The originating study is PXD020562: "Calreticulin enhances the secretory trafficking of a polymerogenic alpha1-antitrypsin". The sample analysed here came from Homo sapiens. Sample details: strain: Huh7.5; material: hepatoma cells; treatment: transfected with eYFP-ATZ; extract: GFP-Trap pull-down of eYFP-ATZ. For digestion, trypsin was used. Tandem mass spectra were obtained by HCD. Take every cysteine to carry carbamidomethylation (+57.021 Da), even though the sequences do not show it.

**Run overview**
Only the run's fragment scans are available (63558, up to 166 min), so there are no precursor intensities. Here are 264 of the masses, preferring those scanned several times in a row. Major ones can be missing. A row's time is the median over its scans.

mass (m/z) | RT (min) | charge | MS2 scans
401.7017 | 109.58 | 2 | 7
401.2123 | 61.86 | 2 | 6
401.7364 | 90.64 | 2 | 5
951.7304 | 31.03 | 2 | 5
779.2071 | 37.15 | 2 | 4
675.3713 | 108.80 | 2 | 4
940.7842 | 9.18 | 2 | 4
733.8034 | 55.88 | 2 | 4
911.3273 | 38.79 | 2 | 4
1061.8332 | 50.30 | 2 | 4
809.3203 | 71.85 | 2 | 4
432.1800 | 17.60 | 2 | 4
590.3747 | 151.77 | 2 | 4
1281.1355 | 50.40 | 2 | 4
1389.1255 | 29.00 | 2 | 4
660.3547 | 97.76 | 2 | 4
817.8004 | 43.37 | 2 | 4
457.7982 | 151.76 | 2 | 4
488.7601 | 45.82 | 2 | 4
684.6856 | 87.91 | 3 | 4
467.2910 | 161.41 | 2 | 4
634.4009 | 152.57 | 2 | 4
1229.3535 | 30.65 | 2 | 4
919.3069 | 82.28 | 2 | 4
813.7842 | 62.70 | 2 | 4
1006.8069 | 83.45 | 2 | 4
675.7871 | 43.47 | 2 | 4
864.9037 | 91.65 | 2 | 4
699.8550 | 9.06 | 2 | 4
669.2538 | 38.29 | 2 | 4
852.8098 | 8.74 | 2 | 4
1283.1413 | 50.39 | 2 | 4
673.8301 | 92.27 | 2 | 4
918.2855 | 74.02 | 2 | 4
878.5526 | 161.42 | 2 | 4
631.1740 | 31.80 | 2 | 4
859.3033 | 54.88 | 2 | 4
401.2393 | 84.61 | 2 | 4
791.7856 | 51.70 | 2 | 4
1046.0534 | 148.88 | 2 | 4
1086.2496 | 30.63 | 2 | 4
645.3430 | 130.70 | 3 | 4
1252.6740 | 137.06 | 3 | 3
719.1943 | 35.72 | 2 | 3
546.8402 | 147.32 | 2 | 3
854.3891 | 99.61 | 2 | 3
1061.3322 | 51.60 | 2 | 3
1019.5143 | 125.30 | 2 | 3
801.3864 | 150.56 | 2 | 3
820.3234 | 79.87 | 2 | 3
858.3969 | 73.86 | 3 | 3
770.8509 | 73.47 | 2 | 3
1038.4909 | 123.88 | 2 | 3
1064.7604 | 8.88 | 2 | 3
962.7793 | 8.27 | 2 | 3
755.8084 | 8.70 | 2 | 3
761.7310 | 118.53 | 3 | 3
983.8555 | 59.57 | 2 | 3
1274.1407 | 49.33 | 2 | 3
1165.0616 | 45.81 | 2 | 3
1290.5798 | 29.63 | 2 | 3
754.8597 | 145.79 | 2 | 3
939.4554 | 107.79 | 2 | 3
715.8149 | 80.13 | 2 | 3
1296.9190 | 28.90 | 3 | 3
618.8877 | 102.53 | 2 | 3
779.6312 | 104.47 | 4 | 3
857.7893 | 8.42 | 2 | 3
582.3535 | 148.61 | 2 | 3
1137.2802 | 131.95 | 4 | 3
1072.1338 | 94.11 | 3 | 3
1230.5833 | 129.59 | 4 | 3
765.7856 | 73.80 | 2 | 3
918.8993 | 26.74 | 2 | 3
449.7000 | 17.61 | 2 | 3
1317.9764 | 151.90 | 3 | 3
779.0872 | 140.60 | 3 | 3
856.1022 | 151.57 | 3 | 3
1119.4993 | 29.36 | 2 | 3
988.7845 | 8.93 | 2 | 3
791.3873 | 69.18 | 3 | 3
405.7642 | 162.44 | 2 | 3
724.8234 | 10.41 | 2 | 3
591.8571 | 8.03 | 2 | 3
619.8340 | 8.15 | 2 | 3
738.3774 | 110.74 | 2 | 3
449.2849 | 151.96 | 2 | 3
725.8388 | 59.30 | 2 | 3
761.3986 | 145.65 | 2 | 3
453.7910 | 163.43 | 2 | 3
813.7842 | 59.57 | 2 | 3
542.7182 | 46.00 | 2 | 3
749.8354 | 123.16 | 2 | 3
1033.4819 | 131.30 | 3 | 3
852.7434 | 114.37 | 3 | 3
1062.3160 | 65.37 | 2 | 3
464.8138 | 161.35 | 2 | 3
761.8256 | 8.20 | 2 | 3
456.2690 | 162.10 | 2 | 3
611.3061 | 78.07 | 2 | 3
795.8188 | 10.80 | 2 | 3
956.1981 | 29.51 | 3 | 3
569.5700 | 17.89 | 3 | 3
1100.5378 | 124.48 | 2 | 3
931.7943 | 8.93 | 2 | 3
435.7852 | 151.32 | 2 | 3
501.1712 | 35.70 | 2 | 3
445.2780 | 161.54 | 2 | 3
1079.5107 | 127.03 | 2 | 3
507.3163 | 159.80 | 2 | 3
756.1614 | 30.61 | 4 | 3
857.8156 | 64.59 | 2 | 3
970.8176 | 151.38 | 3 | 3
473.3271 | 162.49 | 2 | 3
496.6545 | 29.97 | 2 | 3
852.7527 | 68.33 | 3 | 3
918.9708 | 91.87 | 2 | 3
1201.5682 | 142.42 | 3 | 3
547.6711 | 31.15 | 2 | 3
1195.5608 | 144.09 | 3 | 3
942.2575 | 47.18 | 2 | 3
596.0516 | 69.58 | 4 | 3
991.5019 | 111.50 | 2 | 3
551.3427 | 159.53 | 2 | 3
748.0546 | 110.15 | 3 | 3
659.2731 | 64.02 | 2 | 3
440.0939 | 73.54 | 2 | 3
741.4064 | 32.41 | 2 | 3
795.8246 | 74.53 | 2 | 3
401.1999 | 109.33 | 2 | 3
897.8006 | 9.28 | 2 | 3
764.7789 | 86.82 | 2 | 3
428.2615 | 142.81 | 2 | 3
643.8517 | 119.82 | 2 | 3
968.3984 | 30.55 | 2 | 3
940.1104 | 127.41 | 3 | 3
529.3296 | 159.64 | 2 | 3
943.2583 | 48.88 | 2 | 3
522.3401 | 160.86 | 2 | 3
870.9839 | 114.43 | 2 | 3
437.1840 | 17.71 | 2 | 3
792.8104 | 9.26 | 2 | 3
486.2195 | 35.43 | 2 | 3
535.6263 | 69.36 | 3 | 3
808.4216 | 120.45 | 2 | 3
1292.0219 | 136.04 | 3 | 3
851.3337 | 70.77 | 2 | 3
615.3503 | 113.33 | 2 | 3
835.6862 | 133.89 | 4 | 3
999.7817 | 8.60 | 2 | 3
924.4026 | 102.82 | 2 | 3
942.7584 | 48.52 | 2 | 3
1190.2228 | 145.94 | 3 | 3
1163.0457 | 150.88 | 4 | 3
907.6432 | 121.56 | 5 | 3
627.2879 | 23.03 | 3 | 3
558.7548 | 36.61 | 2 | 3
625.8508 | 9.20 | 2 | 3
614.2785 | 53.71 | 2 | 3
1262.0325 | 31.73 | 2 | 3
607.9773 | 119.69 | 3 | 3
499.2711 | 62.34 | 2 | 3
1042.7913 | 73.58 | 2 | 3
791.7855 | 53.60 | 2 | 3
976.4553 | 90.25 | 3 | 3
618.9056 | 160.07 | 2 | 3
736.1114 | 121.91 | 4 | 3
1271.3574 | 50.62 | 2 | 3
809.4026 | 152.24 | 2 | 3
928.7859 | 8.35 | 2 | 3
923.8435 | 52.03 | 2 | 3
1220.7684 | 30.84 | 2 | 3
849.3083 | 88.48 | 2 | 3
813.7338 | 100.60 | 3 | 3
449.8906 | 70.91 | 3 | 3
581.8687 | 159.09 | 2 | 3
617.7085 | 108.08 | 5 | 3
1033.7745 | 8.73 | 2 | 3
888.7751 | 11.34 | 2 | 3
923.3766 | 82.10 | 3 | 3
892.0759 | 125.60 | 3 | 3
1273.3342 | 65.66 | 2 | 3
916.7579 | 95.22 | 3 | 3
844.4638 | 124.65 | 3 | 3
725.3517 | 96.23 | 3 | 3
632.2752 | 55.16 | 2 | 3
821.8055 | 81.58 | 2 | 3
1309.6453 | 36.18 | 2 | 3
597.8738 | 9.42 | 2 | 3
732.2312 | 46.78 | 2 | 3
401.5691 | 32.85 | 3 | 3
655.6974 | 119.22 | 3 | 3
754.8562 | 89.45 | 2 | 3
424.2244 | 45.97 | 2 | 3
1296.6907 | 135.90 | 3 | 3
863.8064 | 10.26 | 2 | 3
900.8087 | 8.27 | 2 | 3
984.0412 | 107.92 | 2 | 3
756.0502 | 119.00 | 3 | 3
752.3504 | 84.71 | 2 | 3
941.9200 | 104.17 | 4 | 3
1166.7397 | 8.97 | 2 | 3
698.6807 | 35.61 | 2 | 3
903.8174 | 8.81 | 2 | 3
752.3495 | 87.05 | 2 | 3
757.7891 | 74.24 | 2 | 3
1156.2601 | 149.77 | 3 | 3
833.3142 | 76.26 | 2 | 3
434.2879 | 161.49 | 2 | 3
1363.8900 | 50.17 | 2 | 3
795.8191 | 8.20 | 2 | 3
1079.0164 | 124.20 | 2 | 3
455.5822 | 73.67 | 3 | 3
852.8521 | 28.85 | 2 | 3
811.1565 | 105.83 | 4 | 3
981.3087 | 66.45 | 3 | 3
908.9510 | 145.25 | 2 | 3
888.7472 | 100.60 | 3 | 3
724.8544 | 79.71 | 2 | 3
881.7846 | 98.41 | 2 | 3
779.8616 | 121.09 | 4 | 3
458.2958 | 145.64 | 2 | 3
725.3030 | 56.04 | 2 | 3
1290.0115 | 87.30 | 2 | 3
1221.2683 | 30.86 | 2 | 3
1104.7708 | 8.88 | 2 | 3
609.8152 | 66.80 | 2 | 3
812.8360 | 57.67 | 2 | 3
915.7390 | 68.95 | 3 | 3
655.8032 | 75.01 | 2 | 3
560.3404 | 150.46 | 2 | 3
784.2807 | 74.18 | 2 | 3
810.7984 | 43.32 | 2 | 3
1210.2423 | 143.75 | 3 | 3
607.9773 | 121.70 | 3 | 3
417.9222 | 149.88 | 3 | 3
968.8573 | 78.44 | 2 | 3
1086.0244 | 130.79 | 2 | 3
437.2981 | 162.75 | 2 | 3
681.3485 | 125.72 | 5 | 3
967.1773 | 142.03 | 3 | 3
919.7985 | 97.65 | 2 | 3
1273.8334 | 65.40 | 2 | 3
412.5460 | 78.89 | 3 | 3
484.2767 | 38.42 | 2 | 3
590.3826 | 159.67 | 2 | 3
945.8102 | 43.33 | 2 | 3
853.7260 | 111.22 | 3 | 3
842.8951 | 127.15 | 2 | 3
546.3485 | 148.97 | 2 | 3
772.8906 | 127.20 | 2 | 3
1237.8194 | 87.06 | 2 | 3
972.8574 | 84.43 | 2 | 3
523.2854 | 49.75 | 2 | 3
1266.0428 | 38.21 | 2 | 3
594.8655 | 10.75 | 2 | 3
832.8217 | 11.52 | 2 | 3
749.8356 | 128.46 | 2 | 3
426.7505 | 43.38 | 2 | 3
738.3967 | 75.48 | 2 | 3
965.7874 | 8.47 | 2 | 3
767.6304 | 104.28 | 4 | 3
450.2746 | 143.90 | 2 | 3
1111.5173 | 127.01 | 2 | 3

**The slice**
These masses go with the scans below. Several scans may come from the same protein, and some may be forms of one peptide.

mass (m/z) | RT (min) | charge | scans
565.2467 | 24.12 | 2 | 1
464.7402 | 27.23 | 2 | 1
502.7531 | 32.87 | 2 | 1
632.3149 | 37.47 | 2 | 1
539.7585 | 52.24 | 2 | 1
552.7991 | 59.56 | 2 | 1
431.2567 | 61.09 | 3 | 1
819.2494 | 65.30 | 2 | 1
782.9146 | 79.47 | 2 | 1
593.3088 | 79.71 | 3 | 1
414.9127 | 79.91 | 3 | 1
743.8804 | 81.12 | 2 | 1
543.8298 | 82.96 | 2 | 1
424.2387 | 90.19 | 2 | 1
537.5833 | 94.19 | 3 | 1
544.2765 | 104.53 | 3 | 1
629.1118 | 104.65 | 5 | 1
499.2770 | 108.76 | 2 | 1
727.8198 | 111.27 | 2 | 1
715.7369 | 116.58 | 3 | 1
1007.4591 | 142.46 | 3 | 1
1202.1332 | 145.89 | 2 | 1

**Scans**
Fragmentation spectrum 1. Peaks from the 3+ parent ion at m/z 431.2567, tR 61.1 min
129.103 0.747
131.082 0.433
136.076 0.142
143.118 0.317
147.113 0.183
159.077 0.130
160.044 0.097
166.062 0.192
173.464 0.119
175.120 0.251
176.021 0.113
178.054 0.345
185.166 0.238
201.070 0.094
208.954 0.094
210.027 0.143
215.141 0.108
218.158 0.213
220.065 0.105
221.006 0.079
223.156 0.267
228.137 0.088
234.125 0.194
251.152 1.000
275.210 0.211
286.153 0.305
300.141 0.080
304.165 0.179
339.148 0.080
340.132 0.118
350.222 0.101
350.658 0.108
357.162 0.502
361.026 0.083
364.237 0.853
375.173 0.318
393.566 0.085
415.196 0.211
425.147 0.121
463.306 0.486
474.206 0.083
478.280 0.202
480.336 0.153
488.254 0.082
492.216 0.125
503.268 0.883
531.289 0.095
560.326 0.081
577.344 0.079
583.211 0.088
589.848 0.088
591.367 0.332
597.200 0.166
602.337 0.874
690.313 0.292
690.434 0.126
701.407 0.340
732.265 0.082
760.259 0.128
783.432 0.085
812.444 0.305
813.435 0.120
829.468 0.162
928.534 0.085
Peak annotations:
129.103	y1-H2O
147.113	y1
223.156	a2
228.137	internal VQ
251.152	b2
350.222	internal HIV
357.162	internal CK[Crotonyl]
364.237	b3
393.566	y9³⁺
463.306	b4
478.280	internal HIVQ
503.268	y3
589.848	y9²⁺
591.367	b5
602.337	y4
690.434	b6
701.407	y5
812.444	y6-NH3
829.468	y6
928.534	y7
Call: LHIVQVVCK[Crotonyl]K
Assignment confidence: 0.90
Protein: Chloride intracellular channel protein 1 (CLIC1, O00299)

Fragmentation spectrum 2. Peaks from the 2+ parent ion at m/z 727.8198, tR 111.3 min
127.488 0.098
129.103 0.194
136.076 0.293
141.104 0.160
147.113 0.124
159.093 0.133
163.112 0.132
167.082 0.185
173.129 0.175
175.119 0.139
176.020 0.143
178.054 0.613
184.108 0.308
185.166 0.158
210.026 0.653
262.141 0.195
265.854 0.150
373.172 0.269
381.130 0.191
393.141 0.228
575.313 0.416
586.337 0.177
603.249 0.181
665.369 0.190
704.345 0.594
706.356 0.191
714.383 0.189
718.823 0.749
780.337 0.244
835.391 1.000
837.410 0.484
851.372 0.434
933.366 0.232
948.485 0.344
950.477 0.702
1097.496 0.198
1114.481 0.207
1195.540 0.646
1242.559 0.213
Peak annotations:
129.103	y1-H2O
147.113	y1
262.141	y2
373.172	y3-H2O
575.313	y5
704.345	y6
718.823	precursor-H2O²⁺
835.391	y7
933.366	b8-H2O
948.485	y8
1195.540	y10
Call: QMSCLMEALEDK
Assignment confidence: 0.99
Protein: Golgi apparatus protein 1 (GLG1, Q92896)

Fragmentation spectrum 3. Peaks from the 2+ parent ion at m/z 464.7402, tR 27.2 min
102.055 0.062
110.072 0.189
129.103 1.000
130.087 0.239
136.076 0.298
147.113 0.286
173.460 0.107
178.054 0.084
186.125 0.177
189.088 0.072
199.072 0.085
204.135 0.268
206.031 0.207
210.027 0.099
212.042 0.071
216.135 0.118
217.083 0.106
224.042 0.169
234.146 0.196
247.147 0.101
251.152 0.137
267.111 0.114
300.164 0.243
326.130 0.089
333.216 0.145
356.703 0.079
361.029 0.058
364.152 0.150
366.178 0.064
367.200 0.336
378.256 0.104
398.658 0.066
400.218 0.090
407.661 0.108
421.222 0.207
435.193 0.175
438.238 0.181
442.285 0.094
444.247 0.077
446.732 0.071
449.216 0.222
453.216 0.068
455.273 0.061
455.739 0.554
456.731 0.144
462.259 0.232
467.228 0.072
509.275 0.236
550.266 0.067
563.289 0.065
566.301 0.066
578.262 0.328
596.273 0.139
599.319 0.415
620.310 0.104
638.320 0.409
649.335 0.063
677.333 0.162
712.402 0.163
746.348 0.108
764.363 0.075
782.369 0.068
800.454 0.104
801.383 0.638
Peak annotations:
102.055	a1
110.072	imm. H
129.103	y1-H2O
130.087	y1-NH3
147.113	y1
189.088	a2
199.072	b2-H2O
216.135	y2-H2O
217.083	b2
234.146	y2
300.164	y5²⁺
333.216	y3
356.703	y6²⁺
366.178	internal HEV
400.218	y7²⁺
444.247	y4-H2O
449.216	b4-H2O
455.739	precursor-H2O²⁺
462.259	y4
467.228	b4
578.262	b5-H2O
596.273	b5
599.319	y5
677.333	b6-H2O
712.402	y6
764.363	b7-H2O
782.369	b7
Call: ESLHEVSK
Assignment confidence: 0.99
Protein: Mitochondrial import inner membrane translocase subunit TIM44 (TIMM44, O43615)
Likely co-fragmented peptide: KYEAAYGK, charge 2, m/z 465.24; its peaks: y2 204.135, y3 367.200, y4 438.238, y5 509.275, b5 563.289, y6 638.320, y7 801.383

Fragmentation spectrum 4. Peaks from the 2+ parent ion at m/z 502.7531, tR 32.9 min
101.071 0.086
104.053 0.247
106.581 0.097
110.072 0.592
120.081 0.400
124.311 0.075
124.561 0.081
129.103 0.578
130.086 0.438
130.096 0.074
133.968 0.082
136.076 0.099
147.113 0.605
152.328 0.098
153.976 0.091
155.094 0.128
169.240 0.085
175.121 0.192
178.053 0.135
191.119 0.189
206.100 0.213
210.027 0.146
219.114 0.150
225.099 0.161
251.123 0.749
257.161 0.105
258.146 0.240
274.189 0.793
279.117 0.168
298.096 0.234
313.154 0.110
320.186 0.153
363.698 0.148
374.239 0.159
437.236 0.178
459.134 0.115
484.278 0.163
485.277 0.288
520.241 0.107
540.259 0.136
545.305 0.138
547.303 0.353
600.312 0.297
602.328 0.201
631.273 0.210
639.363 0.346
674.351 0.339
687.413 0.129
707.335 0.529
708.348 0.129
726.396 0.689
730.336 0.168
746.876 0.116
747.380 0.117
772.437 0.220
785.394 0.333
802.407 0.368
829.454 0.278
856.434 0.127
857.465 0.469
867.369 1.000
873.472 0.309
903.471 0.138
Peak annotations:
101.071	imm. Q
104.053	imm. M
110.072	imm. H
120.081	imm. F
129.103	y1-H2O
130.086	y1-NH3
147.113	y1
251.123	a2
257.161	y2-H2O
258.146	y2-NH3
279.117	b2
320.186	y5²⁺
363.698	y6²⁺
374.239	y3
437.236	y7²⁺
485.277	y4-NH3
631.273	b5
639.363	y5
726.396	y6
730.336	b6
856.434	y7-NH3
873.472	y7
Call: MFSHQVQK
Assignment confidence: 0.99
Protein: TRPM8 channel-associated factor 1 (TCAF1, Q9Y4C2)

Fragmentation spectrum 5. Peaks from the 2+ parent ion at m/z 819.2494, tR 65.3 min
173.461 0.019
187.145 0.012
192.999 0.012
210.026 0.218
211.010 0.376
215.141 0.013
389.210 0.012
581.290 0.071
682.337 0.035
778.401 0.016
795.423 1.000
Peak annotations: -
Call: no confident match

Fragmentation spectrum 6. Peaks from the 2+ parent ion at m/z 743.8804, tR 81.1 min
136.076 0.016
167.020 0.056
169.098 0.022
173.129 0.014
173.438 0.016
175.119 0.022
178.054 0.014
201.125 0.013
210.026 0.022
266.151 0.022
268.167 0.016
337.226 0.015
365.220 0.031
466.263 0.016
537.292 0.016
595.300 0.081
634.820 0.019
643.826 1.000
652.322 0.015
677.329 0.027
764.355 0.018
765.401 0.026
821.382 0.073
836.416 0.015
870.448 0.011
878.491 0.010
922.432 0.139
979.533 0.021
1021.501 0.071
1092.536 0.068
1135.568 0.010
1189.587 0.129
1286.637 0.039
Peak annotations:
169.098	internal PA
173.129	a2
175.119	y1
201.125	b2
266.151	internal PPA
268.167	internal PAV
365.220	internal PPAV
466.263	b5
595.300	y11²⁺
634.820	y12-H2O²⁺
643.826	y12²⁺
677.329	y5
764.355	y6
821.382	y7
922.432	y8
1021.501	y9
1092.536	y10
1189.587	y11
1286.637	y12
Call: VTPPAVTGSPEFER
Assignment confidence: 0.99
Protein: Microsomal glutathione S-transferase 2 (MGST2, Q99735)

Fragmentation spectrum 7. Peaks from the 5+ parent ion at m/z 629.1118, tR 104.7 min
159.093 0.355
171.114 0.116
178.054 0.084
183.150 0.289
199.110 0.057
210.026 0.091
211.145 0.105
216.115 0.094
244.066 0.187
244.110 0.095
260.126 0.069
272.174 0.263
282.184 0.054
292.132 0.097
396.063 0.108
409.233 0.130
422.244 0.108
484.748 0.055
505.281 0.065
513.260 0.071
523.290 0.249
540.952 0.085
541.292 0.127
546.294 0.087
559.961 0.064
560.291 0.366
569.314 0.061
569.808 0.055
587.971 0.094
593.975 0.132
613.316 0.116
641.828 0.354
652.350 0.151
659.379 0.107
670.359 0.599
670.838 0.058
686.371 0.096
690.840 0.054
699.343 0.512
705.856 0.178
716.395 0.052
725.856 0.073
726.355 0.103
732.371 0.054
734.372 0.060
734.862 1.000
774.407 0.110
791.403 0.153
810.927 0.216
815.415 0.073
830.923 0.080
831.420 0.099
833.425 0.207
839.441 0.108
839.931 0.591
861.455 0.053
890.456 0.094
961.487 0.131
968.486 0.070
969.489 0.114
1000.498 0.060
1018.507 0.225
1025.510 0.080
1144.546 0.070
Peak annotations: -
Call: unknown

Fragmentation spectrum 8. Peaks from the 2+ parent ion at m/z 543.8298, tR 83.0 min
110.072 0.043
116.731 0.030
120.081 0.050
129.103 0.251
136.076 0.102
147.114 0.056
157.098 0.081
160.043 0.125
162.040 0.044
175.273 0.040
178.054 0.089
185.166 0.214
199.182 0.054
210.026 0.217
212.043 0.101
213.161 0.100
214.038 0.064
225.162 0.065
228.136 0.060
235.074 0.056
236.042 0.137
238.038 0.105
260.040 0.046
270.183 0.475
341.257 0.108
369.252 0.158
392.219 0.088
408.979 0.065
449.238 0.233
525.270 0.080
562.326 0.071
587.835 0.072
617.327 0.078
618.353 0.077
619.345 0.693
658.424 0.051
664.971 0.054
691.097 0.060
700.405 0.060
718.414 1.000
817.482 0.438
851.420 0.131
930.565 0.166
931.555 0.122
Peak annotations:
129.103	a2
147.114	y1
157.098	b2
185.166	internal VL-CO
213.161	internal VL
228.136	internal GIG
270.183	b3
341.257	a4
369.252	b4
392.219	y4
449.238	y5
562.326	y6
619.345	y7
700.405	y8-H2O
718.414	y8
817.482	y9
930.565	y10
Call: GVLVVGIGSGTK
Assignment confidence: 0.99
Protein: Pseudouridylate synthase TRUB1 (TRUB1, Q8WWH5)

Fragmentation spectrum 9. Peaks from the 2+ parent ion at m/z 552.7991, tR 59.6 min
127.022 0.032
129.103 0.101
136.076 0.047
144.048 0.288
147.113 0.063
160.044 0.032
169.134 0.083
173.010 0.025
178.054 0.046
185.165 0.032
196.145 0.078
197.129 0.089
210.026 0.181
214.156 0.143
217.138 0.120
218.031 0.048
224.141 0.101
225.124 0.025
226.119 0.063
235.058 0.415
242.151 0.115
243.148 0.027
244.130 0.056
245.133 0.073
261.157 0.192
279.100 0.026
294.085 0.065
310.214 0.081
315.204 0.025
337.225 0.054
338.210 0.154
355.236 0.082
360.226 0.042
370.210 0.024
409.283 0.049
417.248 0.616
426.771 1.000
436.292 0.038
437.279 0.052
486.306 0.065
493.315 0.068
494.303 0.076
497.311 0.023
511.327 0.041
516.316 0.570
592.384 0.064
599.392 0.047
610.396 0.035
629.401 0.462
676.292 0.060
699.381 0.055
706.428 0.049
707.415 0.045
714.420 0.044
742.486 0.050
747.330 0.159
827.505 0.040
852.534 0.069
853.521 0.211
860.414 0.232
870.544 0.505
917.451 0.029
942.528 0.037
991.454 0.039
Peak annotations: -
Call: unidentified

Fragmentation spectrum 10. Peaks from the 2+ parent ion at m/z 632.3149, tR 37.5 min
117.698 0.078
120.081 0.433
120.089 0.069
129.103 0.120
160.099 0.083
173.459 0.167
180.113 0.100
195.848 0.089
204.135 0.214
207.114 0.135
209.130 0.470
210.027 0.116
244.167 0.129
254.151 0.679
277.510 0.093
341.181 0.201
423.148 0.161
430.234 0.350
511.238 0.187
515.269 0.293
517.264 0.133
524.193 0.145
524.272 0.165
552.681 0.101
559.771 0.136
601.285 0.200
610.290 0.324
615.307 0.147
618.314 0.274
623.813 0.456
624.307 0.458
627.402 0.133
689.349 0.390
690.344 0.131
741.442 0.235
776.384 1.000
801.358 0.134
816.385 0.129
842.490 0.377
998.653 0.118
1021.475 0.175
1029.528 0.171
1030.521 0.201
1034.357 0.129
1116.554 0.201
Peak annotations: -
Call: no reliable match

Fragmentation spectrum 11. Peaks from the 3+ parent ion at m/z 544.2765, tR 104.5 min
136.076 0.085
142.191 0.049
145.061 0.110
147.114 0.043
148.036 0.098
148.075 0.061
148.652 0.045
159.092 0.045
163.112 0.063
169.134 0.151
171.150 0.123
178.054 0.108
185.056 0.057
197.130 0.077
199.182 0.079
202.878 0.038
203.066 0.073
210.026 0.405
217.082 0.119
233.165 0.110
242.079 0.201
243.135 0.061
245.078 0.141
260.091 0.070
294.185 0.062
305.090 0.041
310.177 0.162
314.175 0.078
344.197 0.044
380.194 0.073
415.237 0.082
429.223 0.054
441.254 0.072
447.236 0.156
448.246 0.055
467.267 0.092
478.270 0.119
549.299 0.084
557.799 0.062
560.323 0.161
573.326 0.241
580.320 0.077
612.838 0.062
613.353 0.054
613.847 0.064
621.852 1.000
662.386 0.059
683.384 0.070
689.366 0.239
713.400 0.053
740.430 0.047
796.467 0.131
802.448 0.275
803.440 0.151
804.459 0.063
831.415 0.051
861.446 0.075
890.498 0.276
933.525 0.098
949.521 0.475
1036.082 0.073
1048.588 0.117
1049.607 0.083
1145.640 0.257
Peak annotations:
136.076	imm. Y
145.061	b2
147.114	y1
169.134	internal PV-CO
185.056	internal SD-H2O
197.130	internal PV
203.066	internal SD
217.082	internal DE-CO
242.079	b3-H2O
243.135	internal LE
245.078	internal DE
260.091	b3
294.185	internal PPV
310.177	y2
344.197	internal PVF
380.194	internal EIH
441.254	internal PPVF
447.236	y3
560.323	y4
573.326	y9²⁺
621.852	y10²⁺
683.384	internal PPVFLE
689.366	y5
802.448	y6
949.521	y7
1048.588	y8
1145.640	y9
Call: GSDEPPVFLEIHYK
Assignment confidence: 0.99
Protein: Cytosol aminopeptidase (LAP3, P28838)
Likely co-fragmented peptide: VVDLLAPYAK, charge 2, m/z 544.82; its peaks: b3 314.175, y4 478.270, y6 662.386, y8 890.498

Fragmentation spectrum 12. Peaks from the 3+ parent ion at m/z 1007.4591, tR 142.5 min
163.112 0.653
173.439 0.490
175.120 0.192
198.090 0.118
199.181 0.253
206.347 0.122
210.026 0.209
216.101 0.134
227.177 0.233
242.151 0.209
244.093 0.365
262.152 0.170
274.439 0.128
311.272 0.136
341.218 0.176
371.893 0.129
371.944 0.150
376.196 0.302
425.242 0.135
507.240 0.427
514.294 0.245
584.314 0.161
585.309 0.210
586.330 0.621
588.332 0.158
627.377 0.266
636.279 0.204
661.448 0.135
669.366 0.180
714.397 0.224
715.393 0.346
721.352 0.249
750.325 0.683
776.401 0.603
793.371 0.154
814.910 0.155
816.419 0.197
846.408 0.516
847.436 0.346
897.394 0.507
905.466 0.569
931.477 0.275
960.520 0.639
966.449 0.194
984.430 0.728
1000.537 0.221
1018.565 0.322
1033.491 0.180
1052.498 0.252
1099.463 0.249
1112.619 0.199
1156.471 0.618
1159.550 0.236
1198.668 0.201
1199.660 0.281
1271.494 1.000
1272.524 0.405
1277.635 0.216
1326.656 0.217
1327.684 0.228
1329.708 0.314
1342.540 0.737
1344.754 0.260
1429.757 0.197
Peak annotations:
175.120	y1
198.090	internal QS-H2O
199.181	a2
216.101	internal QS
227.177	b2
242.151	internal LQ
244.093	internal NE
262.152	y2
376.196	y3
507.240	y4
514.294	b5
627.377	b6
636.279	y5
750.325	y6
897.394	y7
905.466	b8
984.430	y8
1000.537	b9-H2O
1018.565	b9
1099.463	y9
1156.471	y10
1271.494	y11
1329.708	b12-NH3
1342.540	y12
Call: LLASEIYDILQSSNMADGDSFNEMNSR
Assignment confidence: 0.99
Protein: Armadillo repeat-containing protein 1 (ARMC1, Q9NVT9)

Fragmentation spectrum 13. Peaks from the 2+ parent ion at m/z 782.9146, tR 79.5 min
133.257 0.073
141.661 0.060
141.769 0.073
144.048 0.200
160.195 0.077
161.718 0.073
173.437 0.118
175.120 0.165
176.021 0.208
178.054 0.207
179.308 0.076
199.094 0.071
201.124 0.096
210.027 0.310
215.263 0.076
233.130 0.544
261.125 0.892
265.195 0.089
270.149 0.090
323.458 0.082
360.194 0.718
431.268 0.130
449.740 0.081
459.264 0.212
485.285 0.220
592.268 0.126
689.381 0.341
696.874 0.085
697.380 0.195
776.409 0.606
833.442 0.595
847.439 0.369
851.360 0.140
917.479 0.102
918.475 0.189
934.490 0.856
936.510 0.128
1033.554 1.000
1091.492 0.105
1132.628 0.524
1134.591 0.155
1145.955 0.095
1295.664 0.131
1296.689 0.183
Peak annotations:
270.149	b3
360.194	internal PYV
459.264	internal PYVV
689.381	y6
696.874	y13²⁺
776.409	y7
833.442	y8
934.490	y9
1033.554	y10
1132.628	y11
1295.664	y12
Call: TAPYVVTGSVDQTVK
Assignment confidence: 0.99
Protein: Platelet-activating factor acetylhydrolase IB subunit beta (PAFAH1B1, P43034)

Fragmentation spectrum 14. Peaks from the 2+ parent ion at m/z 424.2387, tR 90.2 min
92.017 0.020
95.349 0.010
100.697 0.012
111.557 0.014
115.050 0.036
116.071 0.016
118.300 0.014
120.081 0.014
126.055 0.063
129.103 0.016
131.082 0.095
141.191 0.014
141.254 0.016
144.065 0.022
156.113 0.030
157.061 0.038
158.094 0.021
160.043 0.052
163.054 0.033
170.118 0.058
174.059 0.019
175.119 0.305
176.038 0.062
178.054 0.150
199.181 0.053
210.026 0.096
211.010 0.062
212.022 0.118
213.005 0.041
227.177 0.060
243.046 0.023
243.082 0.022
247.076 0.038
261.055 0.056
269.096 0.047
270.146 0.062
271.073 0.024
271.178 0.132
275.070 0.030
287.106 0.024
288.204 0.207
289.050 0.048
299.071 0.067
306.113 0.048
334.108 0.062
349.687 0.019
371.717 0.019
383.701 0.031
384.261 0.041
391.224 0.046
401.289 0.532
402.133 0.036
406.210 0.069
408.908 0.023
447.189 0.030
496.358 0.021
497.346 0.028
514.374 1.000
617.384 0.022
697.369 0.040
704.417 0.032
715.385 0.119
Peak annotations:
158.094	y1-NH3
175.119	y1
199.181	internal IL-CO
227.177	internal IL
271.178	y2-NH3
288.204	y2
306.113	a3
334.108	b3
384.261	y3-NH3
401.289	y3
447.189	b4
497.346	y4-NH3
514.374	y4
Call: M[Oxidation]ADILLR
Assignment confidence: 0.95
Protein: Protein VAC14 homolog (VAC14, Q08AM6)

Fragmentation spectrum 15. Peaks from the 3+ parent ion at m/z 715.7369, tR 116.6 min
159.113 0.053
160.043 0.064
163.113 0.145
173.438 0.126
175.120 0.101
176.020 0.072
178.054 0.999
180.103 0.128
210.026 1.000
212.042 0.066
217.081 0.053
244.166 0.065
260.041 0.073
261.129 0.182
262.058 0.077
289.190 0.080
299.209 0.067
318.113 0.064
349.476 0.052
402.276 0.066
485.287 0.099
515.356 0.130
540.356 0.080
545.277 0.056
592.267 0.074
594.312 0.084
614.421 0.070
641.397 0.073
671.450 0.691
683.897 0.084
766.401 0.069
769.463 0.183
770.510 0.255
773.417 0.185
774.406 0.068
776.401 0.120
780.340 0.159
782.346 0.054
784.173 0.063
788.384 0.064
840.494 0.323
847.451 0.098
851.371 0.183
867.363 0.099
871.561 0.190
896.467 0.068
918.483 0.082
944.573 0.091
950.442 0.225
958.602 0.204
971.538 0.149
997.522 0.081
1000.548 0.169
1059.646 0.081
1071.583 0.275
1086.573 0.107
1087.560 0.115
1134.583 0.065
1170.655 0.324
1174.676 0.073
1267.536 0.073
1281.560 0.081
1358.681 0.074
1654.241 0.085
Peak annotations:
289.190	y3
299.209	b3
318.113	internal AMD
402.276	y4
515.356	y5
540.356	b5
594.312	b11²⁺
614.421	y6
641.397	b6
671.450	y7
766.401	b15²⁺
769.463	b7
770.510	y8
840.494	b8
871.561	y9
958.602	y10
971.538	b9
1000.548	y20-NH3²⁺
1059.646	y11
1086.573	b10
1174.676	y12
1358.681	b13-NH3
Call: KAVQLTQAMDTSTVGVLLAAK
Assignment confidence: 0.99
Protein: Protein transport protein Sec31A (SEC31A, O94979)

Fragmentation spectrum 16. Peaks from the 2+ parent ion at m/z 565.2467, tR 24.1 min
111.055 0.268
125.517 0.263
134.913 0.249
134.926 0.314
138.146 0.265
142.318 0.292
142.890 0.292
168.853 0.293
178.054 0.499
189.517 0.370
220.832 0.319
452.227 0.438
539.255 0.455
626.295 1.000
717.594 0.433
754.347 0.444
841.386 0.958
Peak annotations:
452.227	y4
539.255	y5
626.295	y6
754.347	y7
841.386	y8
Call: GSGSSQSSGYGR
Assignment confidence: 0.90
Protein: Hornerin (HRNR, Q86YZ3), a common contaminant

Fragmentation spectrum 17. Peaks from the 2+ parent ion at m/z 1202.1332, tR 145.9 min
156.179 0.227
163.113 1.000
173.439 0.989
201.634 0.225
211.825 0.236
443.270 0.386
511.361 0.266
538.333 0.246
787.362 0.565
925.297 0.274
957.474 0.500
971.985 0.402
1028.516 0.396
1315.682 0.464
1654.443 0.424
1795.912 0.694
Peak annotations:
443.270	b4-H2O
787.362	y6
957.474	y8
971.985	y18²⁺
1028.516	y9
1795.912	y17
Call: VLFTFPGNLVTSVAGIYFTDNK
Assignment confidence: 0.60
Protein: TRPM8 channel-associated factor 1 (TCAF1, Q9Y4C2), if the peptide is right

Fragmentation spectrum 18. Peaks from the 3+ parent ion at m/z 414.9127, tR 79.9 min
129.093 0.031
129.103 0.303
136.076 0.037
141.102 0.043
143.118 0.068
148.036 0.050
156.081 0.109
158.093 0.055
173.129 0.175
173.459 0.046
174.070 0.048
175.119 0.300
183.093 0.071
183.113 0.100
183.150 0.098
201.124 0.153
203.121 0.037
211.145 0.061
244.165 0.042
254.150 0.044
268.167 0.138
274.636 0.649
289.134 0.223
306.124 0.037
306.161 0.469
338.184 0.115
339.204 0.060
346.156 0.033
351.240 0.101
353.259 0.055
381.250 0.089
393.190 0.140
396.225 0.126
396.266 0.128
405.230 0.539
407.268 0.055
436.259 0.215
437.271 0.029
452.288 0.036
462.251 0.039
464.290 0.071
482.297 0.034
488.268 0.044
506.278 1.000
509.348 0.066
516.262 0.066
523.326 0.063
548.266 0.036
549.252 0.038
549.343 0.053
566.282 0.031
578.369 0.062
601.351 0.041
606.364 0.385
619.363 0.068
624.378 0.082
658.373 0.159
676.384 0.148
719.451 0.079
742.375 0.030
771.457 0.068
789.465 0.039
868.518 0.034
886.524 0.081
Peak annotations:
158.093	y1-NH3
175.119	y1
183.150	internal PL-CO
201.124	a2
203.121	y3²⁺
211.145	internal PL
268.167	internal PLG
289.134	y2-NH3
306.161	y2
339.204	b3-H2O
381.250	internal PLGL
405.230	y3
436.259	b4-H2O
482.297	internal PLGLT
488.268	y4-H2O
506.278	y4
549.343	b5-H2O
601.351	y5-H2O
606.364	b6-H2O
619.363	y5
624.378	b6
658.373	y6-H2O
676.384	y6
719.451	b7-H2O
771.457	y7-H2O
789.465	y7
868.518	y8-H2O
886.524	y8
Call: EVKPLGLTVMR
Assignment confidence: 0.99
Protein: Phytanoyl-CoA dioxygenase, peroxisomal (PHYH, O14832)

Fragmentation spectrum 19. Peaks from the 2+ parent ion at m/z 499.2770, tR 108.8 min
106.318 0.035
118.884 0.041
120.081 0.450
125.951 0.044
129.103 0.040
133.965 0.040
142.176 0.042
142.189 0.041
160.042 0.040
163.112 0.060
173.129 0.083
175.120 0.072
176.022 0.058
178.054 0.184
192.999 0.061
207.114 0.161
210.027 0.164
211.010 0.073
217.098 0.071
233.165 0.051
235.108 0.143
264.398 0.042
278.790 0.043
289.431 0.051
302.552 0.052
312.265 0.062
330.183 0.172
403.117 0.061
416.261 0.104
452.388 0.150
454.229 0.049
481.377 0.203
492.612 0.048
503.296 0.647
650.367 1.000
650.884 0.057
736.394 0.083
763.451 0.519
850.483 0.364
Peak annotations:
120.081	imm. F
175.120	y1
207.114	a2
217.098	b2-H2O
235.108	b2
330.183	b3-H2O
416.261	y4
503.296	y5
650.367	y6
763.451	y7
850.483	y8
Call: FSLFSAAVR
Assignment confidence: 0.99
Protein: Mitochondrial potassium channel (CCDC51, Q96ER9) (or a close relative)

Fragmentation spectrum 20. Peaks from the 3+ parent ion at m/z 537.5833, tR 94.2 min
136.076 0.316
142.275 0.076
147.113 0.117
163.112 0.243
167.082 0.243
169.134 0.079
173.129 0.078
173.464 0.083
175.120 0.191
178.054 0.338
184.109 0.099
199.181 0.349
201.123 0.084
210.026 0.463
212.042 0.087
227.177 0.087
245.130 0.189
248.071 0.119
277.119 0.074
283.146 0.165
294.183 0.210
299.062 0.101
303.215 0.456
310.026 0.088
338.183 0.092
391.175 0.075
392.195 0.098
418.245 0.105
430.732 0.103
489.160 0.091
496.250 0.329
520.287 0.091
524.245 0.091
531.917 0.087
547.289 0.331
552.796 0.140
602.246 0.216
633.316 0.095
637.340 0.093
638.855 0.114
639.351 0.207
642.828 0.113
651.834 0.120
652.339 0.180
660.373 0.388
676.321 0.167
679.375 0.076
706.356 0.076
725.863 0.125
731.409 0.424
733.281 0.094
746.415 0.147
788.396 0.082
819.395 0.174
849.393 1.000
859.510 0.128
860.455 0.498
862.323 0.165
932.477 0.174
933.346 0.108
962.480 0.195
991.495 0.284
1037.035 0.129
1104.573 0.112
Against scan 2, this peptide measures about 156.10 Da heavier. Moved by the same mass: that scan's y1 to 303.215 (y2 here), y2 to 418.245 (y3 here), y5 to 731.409 (y6 here), y6 to 860.455 (y7 here), y7 to 991.495 (y8 here).
Peak annotations:
175.120	y1
303.215	y2
418.245	y3
430.732	y7²⁺
489.160	b4-H2O
496.250	y8²⁺
531.917	precursor-NH3³⁺
547.289	y4
552.796	y9²⁺
602.246	b5-H2O
660.373	y5
676.321	y11²⁺
731.409	y6
733.281	b6-H2O
860.455	y7
862.323	b7-H2O
991.495	y8
1104.573	y9
Call: QMSCLMEALEDKR
Assignment confidence: 0.99
Protein: Golgi apparatus protein 1 (GLG1, Q92896)

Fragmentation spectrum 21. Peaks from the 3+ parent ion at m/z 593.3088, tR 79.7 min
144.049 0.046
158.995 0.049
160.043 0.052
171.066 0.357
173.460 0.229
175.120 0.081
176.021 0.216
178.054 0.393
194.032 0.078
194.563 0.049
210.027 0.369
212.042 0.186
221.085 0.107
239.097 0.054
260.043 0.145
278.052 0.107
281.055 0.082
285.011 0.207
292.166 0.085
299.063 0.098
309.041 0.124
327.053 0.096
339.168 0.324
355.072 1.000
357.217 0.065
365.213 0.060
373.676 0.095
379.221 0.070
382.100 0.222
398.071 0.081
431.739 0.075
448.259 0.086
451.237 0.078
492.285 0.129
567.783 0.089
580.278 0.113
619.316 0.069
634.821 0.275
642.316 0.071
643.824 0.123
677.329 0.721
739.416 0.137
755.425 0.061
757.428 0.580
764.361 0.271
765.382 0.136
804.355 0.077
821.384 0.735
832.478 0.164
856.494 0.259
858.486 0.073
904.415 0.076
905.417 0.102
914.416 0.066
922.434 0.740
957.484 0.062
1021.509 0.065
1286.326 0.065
Against scan 6, the neutral mass is about 291.16 Da heavier. Recurring here: that scan's y1, y5, y6, y7, y8, y9 and y12²⁺. Moved by the same mass: scan 6's b2 to 492.285 (b4 here), b5 to 757.428 (b7 here).
Peak annotations:
175.120	y1
292.166	b2
339.168	y5²⁺
373.676	y6-H2O²⁺
379.221	b7²⁺
451.237	y3
492.285	b4
580.278	y4
634.821	y12-H2O²⁺
643.824	y12²⁺
677.329	y5
739.416	b7-H2O
757.428	b7
764.361	y6
804.355	y7-NH3
821.384	y7
856.494	b8
904.415	y8-H2O
905.417	y8-NH3
922.434	y8
1021.509	y9
Call: YKVTPPAVTGSPEFER
Assignment confidence: 0.99
Protein: Microsomal glutathione S-transferase 2 (MGST2, Q99735)

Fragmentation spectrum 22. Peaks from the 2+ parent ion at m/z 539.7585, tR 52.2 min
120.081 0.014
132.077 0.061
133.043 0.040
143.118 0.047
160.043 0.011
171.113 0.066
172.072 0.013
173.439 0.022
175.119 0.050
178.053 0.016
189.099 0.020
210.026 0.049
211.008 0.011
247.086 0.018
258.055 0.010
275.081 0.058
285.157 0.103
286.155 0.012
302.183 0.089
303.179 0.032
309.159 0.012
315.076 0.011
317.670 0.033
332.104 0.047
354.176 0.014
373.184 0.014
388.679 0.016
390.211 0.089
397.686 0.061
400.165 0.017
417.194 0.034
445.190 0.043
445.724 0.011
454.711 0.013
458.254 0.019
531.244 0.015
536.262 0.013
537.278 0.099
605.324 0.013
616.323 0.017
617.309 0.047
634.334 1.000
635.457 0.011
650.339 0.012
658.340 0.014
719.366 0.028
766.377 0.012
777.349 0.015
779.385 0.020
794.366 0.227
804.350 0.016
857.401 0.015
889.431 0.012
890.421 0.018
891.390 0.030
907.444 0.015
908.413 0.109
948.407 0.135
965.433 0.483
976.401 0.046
Peak annotations:
120.081	imm. F
133.043	imm. C(cam)
143.118	a2
171.113	b2
172.072	internal GN
175.119	y1
247.086	internal NC-CO
275.081	internal NC
285.157	b3
286.155	y2-NH3
303.179	y2
309.159	y5-NH3²⁺
317.670	y5²⁺
332.104	internal GNC
373.184	y3-NH3
388.679	y6-H2O²⁺
390.211	y3
397.686	y6²⁺
417.194	a4
445.190	b4
454.711	y7²⁺
531.244	precursor-NH3²⁺
537.278	y4
616.323	y5-H2O
617.309	y5-NH3
634.334	y5
777.349	y6-NH3
794.366	y6
891.390	y7-NH3
908.413	y7
948.407	y8-NH3
965.433	y8
Call: IGNCPFSQR
Assignment confidence: 0.99
Protein: Chloride intracellular channel protein 1 (CLIC1, O00299) (or a close relative)

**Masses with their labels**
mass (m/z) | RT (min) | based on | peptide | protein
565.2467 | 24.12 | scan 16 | GSGSSQSSGYGR | HRNR, a contaminant
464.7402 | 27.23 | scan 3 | ESLHEVSK | TIMM44
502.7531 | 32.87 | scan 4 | MFSHQVQK | TCAF1
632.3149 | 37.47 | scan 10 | unknown | -
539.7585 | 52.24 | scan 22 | IGNCPFSQR | CLIC1 (or a close relative)
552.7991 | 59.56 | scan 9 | unknown | -
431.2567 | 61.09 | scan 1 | LHIVQVVCK[Crotonyl]K | CLIC1
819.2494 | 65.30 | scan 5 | unknown | -
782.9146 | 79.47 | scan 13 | TAPYVVTGSVDQTVK | PAFAH1B1
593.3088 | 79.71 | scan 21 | YKVTPPAVTGSPEFER | MGST2
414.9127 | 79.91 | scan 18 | EVKPLGLTVMR | PHYH
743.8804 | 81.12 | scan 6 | VTPPAVTGSPEFER | MGST2
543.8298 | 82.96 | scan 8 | GVLVVGIGSGTK | TRUB1
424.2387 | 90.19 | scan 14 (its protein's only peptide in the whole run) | M[Oxidation]ADILLR | VAC14 (rests on one peptide)
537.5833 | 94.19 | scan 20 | QMSCLMEALEDKR | GLG1
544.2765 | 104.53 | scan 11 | GSDEPPVFLEIHYK | LAP3
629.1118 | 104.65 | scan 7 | unknown | -
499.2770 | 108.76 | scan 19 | FSLFSAAVR | CCDC51 (or a close relative)
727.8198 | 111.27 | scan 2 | QMSCLMEALEDK | GLG1
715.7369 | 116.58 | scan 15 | KAVQLTQAMDTSTVGVLLAAK | SEC31A
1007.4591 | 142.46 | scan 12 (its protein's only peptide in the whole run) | LLASEIYDILQSSNMADGDSFNEMNSR | ARMC1 (rests on one peptide)
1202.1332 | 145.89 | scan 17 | VLFTFPGNLVTSVAGIYFTDNK (uncertain) | TCAF1, if the peptide is right

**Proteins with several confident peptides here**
- Scans 1 and 22: 2 peptides of Chloride intracellular channel protein 1 (CLIC1, O00299). These scans cover residues 21-29 and 184-193 of its 241 residues. 1 of the peptides could also come from a close relative.
- Scans 2 and 20: 2 peptides of Golgi apparatus protein 1 (GLG1, Q92896). These scans cover residues 1089-1101 of its 1179 residues.
- Scans 6 and 21: 2 peptides of Microsomal glutathione S-transferase 2 (MGST2, Q99735). These scans cover residues 33-48 of its 147 residues.